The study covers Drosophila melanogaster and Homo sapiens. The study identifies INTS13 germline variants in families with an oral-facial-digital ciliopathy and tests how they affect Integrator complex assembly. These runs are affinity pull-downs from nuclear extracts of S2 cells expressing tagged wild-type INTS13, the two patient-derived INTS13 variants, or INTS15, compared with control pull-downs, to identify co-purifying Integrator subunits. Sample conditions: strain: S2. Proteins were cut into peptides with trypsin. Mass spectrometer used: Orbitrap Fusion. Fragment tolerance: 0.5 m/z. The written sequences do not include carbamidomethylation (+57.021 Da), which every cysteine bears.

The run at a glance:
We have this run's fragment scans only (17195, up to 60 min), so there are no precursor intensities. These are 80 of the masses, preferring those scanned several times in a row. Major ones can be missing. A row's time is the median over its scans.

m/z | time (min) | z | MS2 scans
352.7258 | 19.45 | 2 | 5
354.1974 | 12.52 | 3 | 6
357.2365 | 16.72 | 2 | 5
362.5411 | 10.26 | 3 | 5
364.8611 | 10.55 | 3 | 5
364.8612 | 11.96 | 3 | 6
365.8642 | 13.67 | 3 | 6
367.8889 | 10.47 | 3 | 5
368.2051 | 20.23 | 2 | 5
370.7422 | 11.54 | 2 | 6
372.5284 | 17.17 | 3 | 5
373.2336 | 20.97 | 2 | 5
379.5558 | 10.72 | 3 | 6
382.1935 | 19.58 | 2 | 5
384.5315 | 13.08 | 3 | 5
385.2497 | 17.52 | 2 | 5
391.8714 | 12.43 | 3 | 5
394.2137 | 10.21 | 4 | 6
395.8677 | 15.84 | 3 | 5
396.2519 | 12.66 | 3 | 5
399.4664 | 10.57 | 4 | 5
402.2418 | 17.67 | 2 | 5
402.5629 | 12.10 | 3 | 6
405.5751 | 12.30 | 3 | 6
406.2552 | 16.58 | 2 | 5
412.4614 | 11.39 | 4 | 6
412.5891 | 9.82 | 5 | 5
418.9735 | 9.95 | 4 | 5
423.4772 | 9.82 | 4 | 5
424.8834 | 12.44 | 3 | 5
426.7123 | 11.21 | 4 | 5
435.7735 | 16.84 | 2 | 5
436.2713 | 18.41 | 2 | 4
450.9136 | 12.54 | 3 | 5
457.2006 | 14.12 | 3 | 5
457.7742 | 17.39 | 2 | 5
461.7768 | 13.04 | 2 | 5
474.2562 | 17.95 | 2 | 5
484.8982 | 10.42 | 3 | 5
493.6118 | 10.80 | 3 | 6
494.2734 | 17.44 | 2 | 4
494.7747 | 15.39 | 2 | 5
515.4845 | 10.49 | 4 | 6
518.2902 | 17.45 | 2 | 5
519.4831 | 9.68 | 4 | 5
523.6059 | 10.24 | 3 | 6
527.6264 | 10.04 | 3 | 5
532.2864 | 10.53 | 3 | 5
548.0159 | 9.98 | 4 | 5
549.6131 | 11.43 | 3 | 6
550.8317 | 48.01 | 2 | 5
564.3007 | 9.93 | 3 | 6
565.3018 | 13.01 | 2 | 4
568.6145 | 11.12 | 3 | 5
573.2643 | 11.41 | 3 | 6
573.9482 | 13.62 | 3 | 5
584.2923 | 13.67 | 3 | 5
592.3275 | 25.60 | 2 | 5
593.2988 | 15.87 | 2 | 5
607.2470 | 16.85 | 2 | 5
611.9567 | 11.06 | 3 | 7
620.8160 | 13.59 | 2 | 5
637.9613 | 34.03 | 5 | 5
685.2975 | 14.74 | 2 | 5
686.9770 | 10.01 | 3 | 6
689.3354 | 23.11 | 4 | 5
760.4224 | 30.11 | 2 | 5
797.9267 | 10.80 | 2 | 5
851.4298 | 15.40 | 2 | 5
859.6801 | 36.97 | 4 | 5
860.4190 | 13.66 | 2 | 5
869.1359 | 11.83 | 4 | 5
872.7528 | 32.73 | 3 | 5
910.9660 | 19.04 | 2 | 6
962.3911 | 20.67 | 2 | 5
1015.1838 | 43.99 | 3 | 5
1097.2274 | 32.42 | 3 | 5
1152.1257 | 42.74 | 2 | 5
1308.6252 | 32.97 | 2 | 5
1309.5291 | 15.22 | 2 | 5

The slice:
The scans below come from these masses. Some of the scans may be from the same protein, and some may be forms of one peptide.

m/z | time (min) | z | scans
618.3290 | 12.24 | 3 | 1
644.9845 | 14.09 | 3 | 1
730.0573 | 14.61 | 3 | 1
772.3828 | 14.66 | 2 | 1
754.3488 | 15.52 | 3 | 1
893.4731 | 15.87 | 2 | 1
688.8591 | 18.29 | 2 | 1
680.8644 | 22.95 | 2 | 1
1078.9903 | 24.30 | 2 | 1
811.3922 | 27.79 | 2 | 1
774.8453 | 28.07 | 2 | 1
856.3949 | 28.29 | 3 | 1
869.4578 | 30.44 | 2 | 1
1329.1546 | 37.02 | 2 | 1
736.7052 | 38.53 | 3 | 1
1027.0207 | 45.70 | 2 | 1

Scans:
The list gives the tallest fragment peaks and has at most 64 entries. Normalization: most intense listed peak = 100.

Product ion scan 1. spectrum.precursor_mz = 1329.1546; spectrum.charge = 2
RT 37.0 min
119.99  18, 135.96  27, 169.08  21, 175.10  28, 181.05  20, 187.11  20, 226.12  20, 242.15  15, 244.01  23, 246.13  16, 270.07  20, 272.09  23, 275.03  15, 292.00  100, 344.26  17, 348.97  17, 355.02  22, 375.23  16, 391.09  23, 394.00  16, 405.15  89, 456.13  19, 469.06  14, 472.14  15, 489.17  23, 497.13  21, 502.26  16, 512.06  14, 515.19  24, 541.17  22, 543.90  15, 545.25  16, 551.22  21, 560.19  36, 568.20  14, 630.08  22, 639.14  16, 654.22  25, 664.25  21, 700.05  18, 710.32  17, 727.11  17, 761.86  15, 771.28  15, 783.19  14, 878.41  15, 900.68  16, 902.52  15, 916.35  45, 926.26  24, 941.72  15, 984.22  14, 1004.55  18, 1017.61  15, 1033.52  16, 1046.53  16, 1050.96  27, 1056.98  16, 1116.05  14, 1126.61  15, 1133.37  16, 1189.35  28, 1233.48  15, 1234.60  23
Peak labels:
mz,ion
175.10,y1
375.23,y3
489.17,y4
560.19,y5
916.35,y8
1233.48,y11
710.32,y12 2+
292.00,b2
405.15,b3
568.20,b4
270.07,y2-H2O
472.14,y4-NH3
771.28,y7-NH3
275.03,b2-NH3
551.22,b4-NH3
Peptide matches: {"YQLYVGNLTWWTTDQDIANSLR": "90%"}

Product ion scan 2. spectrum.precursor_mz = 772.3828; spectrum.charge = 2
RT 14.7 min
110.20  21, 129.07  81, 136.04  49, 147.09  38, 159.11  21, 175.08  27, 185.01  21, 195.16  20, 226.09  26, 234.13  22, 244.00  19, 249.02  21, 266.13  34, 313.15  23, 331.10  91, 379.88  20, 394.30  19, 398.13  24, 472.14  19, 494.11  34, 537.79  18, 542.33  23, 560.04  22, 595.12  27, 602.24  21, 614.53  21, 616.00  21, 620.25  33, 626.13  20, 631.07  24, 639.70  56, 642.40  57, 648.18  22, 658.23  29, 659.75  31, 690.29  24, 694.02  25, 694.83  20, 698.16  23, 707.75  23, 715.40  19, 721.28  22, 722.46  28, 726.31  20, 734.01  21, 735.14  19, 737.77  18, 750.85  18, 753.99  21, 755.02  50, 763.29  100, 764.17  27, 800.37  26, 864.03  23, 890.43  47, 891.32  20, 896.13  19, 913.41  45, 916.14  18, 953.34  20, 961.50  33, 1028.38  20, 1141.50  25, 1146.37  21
Peak labels:
mz,ion
147.09,y1
234.13,y2
331.10,y3
494.11,y4
595.12,y5
890.43,y8
961.50,y9
1146.37,y11
642.40,y12 2+
707.75,y13 2+
398.13,b3
129.07,y1-H2O
313.15,y3-H2O
626.13,a6
763.29,parent-H2O 2+
110.20,H immonium
136.04,Y immonium
891.32,y8 13C
Peptide matches: {"EMHGQAPVVTYPSK": "99%"}

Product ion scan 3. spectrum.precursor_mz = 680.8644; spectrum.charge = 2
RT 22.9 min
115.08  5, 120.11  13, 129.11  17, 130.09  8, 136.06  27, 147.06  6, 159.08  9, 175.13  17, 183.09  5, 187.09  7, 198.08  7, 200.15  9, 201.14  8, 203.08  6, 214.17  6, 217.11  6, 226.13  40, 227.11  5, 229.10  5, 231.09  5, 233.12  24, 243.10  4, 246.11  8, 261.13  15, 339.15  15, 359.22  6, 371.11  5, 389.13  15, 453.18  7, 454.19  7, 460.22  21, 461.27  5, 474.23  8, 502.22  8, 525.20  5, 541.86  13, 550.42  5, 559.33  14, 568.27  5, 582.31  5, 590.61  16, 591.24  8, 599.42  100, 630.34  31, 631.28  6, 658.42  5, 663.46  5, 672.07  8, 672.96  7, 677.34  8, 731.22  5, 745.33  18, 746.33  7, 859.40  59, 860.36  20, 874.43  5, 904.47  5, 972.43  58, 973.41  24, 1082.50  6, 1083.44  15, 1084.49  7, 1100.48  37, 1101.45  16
Peak labels:
mz,ion
175.13,y1
246.11,y2
359.22,y3
460.22,y4
559.33,y5
630.34,y6
745.33,y7
859.40,y8
972.43,y9
1100.48,y10
599.42,y11 2+
261.13,b2
389.13,b3
502.22,b4
731.22,b6
229.10,y2-NH3
1082.50,y10-H2O
1083.44,y10-NH3
541.86,y10-H2O 2+
243.10,b2-H2O
371.11,b3-H2O
233.12,a2
474.23,a4
461.27,y4 13C
631.28,y6 13C
746.33,y7 13C
860.36,y8 13C
973.41,y9 13C
1084.49,y10-NH3 13C
1101.45,y10 13C
Peptide matches: {"YPQLNDAVTLAR": "99%"}

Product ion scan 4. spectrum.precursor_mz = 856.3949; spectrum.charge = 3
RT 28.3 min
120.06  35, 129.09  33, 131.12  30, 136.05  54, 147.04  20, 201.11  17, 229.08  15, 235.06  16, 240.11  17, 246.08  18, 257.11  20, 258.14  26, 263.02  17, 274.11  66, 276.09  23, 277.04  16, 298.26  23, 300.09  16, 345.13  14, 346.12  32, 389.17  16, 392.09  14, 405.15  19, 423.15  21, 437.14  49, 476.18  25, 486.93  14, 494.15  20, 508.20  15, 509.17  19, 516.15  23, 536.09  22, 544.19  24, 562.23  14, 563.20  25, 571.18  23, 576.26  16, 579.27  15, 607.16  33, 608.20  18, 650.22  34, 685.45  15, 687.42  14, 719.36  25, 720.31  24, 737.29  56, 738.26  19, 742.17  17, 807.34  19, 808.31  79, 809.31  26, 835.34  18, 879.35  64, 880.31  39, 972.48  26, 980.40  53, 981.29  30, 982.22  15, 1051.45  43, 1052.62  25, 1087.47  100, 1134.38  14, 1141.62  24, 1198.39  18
Peak labels:
mz,ion
147.04,y1
276.09,y2
389.17,y3
476.18,y4
563.20,y5
650.22,y6
737.29,y7
808.31,y8
879.35,y9
980.40,y10
1051.45,y11
1198.39,y12
274.11,b2
437.14,b3
536.09,b4
607.16,b5
835.34,b7
129.09,y1-H2O
246.08,a2
508.20,a4
807.34,a7
719.36,y14-H2O 2+ or y7-H2O
120.06,F immonium
136.05,Y immonium
738.26,y7 13C
809.31,y8 13C
880.31,y9 13C
981.29,y10 13C
1052.62,y11 13C
Peptide matches: {"LCYVALDFEQEM(+15.99)ATAASSSSLEK isolated at M+1": "90%"}

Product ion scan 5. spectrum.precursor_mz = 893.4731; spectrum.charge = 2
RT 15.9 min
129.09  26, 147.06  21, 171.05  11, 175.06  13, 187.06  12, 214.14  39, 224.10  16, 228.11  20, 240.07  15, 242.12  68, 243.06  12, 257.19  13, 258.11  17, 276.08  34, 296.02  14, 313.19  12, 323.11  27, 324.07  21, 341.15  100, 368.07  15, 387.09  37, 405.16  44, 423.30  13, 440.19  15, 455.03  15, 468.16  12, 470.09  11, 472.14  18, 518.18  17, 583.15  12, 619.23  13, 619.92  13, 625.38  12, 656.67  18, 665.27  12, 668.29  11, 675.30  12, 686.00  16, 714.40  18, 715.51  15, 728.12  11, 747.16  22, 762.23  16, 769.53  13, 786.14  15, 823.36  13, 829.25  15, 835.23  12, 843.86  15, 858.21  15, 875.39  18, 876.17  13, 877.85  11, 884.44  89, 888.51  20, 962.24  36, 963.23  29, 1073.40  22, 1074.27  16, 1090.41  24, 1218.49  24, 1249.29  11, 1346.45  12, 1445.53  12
Peak labels:
mz,ion
147.06,y1
276.08,y2
405.16,y3
518.18,y4
619.23,y5
875.39,y7
962.24,y8
1090.41,y9
1218.49,y10
1346.45,y11
1445.53,y12
242.12,b2
341.15,b3
440.19,b4
129.09,y1-H2O
258.11,y2-H2O
387.09,y3-H2O
1073.40,y9-NH3
224.10,b2-H2O
323.11,b3-H2O
214.14,a2
313.19,a3
668.29,a6
884.44,parent-H2O 2+
1074.27,y9-NH3 13C
Peptide matches: {"QLVVQQQSQQTIEEK": "99%"}

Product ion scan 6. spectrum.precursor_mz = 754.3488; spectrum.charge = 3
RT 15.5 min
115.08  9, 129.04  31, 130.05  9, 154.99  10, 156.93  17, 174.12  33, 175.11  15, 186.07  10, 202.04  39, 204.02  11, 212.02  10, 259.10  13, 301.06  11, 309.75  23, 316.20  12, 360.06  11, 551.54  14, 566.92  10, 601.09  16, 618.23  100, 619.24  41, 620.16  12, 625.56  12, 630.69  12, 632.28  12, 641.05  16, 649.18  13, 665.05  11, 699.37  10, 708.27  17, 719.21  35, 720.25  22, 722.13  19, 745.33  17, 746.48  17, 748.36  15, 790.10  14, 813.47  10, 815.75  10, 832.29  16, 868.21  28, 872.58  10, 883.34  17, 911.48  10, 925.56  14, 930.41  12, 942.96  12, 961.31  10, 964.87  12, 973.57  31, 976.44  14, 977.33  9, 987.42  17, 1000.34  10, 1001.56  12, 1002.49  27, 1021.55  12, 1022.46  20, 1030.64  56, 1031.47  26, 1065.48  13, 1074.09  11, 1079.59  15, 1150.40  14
Peak labels:
mz,ion
618.23,y5
309.75,y5 2+
719.21,y6
832.29,y7
976.44,y9
1150.40,y11
708.27,y13 2+
790.10,y14 2+
868.21,y16 2+
973.57,y18 2+
1030.64,y20 2+
1074.09,y21 2+
202.04,b2
259.10,b3
316.20,b4
987.42,b20 2+
813.47,b17-H2O 2+
174.12,a2
748.36,parent-H2O 3+
619.24,y5 13C
977.33,y9 13C
Peptide matches: {"NSGGPNGVYHQSSGSLTPTMNR": "99%"}

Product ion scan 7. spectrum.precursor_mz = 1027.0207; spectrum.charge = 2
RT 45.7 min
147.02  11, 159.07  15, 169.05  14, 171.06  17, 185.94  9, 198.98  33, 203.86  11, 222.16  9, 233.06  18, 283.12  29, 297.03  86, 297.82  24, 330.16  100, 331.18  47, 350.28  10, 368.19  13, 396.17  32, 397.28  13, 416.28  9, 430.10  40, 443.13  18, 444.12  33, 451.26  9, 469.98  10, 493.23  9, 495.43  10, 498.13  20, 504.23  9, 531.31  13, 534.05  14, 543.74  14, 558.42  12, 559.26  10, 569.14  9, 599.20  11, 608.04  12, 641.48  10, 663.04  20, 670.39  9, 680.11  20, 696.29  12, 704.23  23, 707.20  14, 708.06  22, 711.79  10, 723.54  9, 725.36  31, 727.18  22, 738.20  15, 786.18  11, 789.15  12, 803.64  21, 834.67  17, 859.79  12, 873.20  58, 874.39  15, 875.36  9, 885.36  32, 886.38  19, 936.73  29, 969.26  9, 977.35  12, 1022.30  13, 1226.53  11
Peak labels:
mz,ion
233.06,y2
330.16,y3
443.13,y4
725.36,y7
169.05,b2
297.03,b3
444.12,b4
873.20,b8
874.39,b8 13C
Peptide matches: {"(-17.03)-QGQFPANFLDQVPANLPTL": "90%"}

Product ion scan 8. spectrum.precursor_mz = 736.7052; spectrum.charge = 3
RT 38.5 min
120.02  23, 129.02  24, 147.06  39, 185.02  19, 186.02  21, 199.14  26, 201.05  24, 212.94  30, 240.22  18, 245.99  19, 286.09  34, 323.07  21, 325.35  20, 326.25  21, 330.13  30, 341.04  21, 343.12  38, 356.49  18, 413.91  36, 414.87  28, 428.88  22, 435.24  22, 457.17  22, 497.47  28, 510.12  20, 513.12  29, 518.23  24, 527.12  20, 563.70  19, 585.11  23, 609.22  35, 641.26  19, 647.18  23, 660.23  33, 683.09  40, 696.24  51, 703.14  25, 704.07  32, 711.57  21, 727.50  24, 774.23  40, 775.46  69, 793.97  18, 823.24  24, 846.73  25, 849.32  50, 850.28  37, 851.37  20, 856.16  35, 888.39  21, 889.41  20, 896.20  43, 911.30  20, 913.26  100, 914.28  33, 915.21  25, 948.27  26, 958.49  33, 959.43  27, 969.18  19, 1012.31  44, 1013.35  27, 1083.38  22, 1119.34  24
Peak labels:
mz,ion
510.12,y4
609.22,y5
696.24,y6
856.16,y7
913.26,y8
1012.31,y9
1083.38,y10
286.09,b3
683.09,b7
563.70,b11 2+
457.17,y8 2+ or b9 2+
914.28,y8 13C
1013.35,y9 13C
Peptide matches: {"ADVVNAITEVLAVGCSVTM(+15.99)SR": "99%"}

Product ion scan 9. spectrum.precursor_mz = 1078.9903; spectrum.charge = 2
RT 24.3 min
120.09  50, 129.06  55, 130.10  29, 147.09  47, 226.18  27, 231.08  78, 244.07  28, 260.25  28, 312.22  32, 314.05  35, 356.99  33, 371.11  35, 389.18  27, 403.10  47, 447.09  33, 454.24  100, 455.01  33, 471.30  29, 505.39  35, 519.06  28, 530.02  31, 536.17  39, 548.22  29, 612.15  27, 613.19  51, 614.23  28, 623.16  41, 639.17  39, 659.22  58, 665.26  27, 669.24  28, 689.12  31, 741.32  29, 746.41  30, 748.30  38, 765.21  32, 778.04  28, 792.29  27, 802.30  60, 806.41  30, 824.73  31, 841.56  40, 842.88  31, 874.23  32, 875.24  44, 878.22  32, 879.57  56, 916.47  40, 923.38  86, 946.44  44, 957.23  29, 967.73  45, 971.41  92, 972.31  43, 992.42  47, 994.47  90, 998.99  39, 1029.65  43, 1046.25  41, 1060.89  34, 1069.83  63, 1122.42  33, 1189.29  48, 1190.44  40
Peak labels:
mz,ion
147.09,y1
260.25,y2
389.18,y3
536.17,y4
665.26,y5
879.57,y7
994.47,y8
1122.42,y9
741.32,y13 2+
231.08,b2
447.09,b4
548.22,b5
748.30,b7
129.06,y1-H2O
659.22,b6-H2O
1069.83,parent-H2O 2+
120.09,F immonium
Peptide matches: {"TEESTEAGTEQDTLEFELK": "99%"}

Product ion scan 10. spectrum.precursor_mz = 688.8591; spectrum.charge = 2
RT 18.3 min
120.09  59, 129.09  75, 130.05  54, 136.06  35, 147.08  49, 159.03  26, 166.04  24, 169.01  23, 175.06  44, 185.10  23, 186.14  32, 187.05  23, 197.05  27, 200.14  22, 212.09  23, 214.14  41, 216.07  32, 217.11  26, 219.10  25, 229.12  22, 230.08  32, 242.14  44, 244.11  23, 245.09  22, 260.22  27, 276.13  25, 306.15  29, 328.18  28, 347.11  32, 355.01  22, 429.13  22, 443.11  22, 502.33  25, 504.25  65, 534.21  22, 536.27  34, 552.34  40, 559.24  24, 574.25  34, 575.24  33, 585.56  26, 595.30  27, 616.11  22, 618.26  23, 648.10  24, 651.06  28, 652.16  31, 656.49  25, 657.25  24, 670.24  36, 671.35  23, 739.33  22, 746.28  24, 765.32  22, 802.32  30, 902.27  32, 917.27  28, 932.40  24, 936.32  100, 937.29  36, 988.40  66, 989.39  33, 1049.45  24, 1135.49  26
Peak labels:
mz,ion
147.08,y1
347.11,y3
574.25,y5
802.32,y7
988.40,y9
1135.49,y10
242.14,b3
902.27,b9
129.09,y1-H2O
229.12,y2-NH3
214.14,a3
989.39,y9 13C
Peptide matches: {"AAVM(+15.99)GEDIVQTVK": "99%"}

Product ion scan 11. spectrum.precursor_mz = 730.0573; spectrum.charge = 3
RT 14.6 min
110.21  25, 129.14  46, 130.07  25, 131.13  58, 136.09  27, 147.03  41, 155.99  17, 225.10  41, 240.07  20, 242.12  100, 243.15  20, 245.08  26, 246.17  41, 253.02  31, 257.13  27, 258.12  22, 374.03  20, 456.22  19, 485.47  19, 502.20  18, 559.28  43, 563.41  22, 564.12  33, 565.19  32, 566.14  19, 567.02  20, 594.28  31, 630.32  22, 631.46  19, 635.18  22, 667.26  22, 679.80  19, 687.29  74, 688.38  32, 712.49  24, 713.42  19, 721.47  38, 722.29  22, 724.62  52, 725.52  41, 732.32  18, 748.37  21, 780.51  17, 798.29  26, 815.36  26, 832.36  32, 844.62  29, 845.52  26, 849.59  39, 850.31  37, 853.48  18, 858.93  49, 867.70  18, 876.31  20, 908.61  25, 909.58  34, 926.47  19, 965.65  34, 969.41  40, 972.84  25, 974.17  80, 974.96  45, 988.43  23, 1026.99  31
Peak labels:
mz,ion
147.03,y1
502.20,y5
559.28,y6
630.32,y7
687.29,y8
815.36,y9
853.48,y16 2+
974.17,y18 2+
242.12,b2
876.31,b7
129.14,y1-H2O
257.13,y2-H2O
798.29,y9-NH3
110.21,H immonium
688.38,y8 13C
Peptide matches: {"LQLQQQHLQQQQGAGGGLQK": "99%"}

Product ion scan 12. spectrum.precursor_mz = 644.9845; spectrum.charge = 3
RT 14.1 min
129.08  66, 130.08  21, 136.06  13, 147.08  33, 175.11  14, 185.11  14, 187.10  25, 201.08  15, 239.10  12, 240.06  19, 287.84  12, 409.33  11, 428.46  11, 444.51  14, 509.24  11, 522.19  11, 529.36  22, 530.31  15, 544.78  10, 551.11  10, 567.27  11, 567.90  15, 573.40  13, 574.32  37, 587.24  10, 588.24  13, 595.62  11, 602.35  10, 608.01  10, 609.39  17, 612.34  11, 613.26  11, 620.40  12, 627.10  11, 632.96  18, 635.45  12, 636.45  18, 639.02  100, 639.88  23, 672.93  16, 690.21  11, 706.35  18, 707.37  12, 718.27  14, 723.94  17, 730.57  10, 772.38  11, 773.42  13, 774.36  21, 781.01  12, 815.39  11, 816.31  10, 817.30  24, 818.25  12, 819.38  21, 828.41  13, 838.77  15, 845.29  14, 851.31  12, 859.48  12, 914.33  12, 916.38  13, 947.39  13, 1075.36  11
Peak labels:
mz,ion
175.11,y1
574.32,y5
287.84,y5 2+
774.36,y7
845.29,y8
916.38,y9
706.35,y14 2+
819.38,y16 2+
522.19,b4
718.27,b6
817.30,b7
409.33,b7 2+
509.24,b9 2+
544.78,b10 2+
772.38,b15 2+
828.41,y8-NH3
620.40,b6-H3PO4
612.34,parent-H3PO4 3+
639.02,parent-H2O 3+
818.25,b7 13C
Peptide matches: {"KS(+79.97)PEPVVAEAAEAPSSKR": "98%"}

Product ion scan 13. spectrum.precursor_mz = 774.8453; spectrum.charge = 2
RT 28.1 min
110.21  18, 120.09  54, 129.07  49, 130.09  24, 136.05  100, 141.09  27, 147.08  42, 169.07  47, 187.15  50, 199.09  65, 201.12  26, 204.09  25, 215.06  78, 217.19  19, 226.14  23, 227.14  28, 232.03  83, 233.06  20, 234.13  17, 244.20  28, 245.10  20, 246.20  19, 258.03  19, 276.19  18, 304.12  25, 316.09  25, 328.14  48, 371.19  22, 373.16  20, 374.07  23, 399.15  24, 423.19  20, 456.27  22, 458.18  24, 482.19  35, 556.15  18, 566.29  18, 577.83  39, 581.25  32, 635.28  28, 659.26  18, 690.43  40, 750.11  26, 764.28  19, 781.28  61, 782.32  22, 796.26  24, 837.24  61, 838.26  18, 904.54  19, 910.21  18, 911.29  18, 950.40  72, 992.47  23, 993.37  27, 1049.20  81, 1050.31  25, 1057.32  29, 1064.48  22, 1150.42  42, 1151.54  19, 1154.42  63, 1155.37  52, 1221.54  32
Peak labels:
mz,ion
147.08,y1
556.15,y4
781.28,y6
910.21,y7
1057.32,y8
1154.42,y9
577.83,y9 2+
659.26,y10 2+
232.03,b2
993.37,b8
129.07,y1-H2O
764.28,y6-NH3
750.11,b6-H2O
204.09,a2
120.09,F immonium
136.05,Y immonium
782.32,y6 13C
1155.37,y9 13C
Peptide matches: {"ACYPFEPQFFDK": "99%"}

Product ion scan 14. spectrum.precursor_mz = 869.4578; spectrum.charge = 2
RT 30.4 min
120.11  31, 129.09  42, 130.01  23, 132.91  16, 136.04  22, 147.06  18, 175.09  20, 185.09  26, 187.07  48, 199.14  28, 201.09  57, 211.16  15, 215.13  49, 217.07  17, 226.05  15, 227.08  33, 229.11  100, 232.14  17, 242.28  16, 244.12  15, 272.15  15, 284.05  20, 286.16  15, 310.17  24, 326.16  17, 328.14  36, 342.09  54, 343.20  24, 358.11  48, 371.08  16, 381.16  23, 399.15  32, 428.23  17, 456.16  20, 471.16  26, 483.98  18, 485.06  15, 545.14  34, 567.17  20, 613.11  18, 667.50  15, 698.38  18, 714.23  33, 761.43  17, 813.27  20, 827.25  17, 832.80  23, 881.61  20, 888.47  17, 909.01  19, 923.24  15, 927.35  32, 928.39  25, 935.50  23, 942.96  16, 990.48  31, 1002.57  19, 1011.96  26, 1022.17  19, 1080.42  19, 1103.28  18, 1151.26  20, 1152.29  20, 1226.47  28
Peak labels:
mz,ion
147.06,y1
927.35,y8
1226.47,y11
215.13,b2
328.14,b3
399.15,b4
698.38,b7
129.09,y1-H2O
381.16,b4-H2O
187.07,a2
310.17,b3-H2O or y2
136.04,Y immonium
Peptide matches: {"TILAIGELGTMDNVYK": "99%"}

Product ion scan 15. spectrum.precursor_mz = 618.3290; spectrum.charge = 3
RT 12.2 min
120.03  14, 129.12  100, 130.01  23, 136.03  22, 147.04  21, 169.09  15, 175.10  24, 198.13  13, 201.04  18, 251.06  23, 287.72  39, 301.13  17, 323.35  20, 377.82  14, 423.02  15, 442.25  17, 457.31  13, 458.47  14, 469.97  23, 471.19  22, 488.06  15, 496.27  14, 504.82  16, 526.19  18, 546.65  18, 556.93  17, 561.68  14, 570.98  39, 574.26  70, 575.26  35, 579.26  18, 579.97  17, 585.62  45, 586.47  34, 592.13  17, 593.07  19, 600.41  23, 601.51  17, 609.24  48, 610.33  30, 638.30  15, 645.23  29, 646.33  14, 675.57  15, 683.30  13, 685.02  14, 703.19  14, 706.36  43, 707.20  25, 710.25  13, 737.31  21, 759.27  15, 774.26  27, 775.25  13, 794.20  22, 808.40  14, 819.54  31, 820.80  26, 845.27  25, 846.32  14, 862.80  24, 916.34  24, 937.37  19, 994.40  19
Compared with scan 12, this peptide measures about 79.97 Da lighter. The peaks in common include scan 12's y1, y5, y5 2+, y7, y8, y9, y14 2+ and y16 2+. Moved by the same mass, divided by the ion's charge: that scan's b4 to 442.25, b6 to 638.30, b7 to 737.31, b10 2+ to 504.82.
Peak labels:
mz,ion
175.10,y1
574.26,y5
287.72,y5 2+
645.23,y6
774.26,y7
845.27,y8
916.34,y9
706.36,y14 2+
819.54,y16 2+
862.80,y17 2+
442.25,b4
638.30,b6
737.31,b7
808.40,b8
937.37,b9
504.82,b10 2+
575.26,y5 13C
646.33,y6 13C
775.25,y7 13C
846.32,y8 13C
Peptide matches: {"KSPEPVVAEAAEAPSSKR": "99%"}

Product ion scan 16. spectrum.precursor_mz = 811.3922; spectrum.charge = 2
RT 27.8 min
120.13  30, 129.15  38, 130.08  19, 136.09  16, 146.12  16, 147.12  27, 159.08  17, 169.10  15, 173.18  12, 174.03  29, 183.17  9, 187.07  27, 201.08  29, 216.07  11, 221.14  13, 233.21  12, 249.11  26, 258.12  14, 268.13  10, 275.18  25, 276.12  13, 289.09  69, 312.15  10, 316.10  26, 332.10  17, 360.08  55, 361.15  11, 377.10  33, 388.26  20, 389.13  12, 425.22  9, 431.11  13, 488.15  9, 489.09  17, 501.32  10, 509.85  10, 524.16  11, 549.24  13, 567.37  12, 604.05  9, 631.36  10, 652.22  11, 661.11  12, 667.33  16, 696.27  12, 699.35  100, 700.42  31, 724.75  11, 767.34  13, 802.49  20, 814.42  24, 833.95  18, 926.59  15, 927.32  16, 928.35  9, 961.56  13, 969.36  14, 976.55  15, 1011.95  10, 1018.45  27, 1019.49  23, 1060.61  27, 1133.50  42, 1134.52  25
Peak labels:
mz,ion
147.12,y1
275.18,y2
388.26,y3
501.32,y4
699.35,y6
814.42,y7
961.56,y8
1018.45,y9
509.85,y9 2+
1133.50,y10
567.37,y10 2+
667.33,y12 2+
174.03,b1
289.09,b2
360.08,b3
489.09,b4
604.05,b5
661.11,b6
129.15,y1-H2O
258.12,y2-NH3
146.12,a1
332.10,a3
802.49,parent-H2O 2+
120.13,F immonium
361.15,b3 13C
700.42,y6 13C
1019.49,y9 13C
1134.52,y10 13C
Peptide matches: {"(+42.01)-MDAEDGFDPTLLKK": "99%"}

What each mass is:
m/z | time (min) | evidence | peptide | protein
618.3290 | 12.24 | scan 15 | KSPEPVVAEAAEAPSSKR | Cpsf6
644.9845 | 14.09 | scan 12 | KS(+79.97)PEPVVAEAAEAPSSKR | Cpsf6
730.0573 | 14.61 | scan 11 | LQLQQQHLQQQQGAGGGLQK | LD44138p (Q9VE96)
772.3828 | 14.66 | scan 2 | EMHGQAPVVTYPSK | Cpsf6
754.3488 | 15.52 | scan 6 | NSGGPNGVYHQSSGSLTPTMNR | Cpsf6
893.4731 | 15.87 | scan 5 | QLVVQQQSQQTIEEK | E(bx)
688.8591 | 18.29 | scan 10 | AAVM(+15.99)GEDIVQTVK | M1BP
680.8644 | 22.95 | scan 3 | YPQLNDAVTLAR | Polr1C
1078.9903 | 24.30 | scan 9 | TEESTEAGTEQDTLEFELK | Polr1C
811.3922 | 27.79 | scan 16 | (+42.01)-MDAEDGFDPTLLKK | eIF2beta
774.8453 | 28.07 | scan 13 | ACYPFEPQFFDK | Dera
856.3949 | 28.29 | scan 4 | LCYVALDFEQEM(+15.99)ATAASSSSLEK isolated at M+1 | Act5C (or a close relative)
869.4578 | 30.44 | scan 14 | TILAIGELGTMDNVYK | Dera
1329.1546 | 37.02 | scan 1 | YQLYVGNLTWWTTDQDIANSLR | Cpsf6
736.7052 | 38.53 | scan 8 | ADVVNAITEVLAVGCSVTM(+15.99)SR | IntS1
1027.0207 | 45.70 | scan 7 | (-17.03)-QGQFPANFLDQVPANLPTL | LD44138p (Q9VE96)

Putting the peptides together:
- Scans 1, 2, 6, 12 and 15: 4 peptides of Cleavage and polyadenylation specificity factor subunit 6 (Cpsf6, Q9VSH4). These scans cover residues 70-91, 93-114, 160-173 and 595-612 of its 652 residues.
- Scans 3 and 9: 2 peptides of DNA-directed RNA polymerases I and III subunit RPAC1 (Polr1C, Q9VMX3). These scans cover residues 118-136 and 280-291 of its 333 residues.
- Scans 7 and 11: 2 peptides of LD44138p (l(3)05822, Q9VE96). These scans cover residues 32-51 and 582-600 of its 600 residues.
- Scans 13 and 14: 2 peptides of deoxyribose-phosphate aldolase (Dera, Q7K209). These scans cover residues 81-92 and 200-215 of its 347 residues.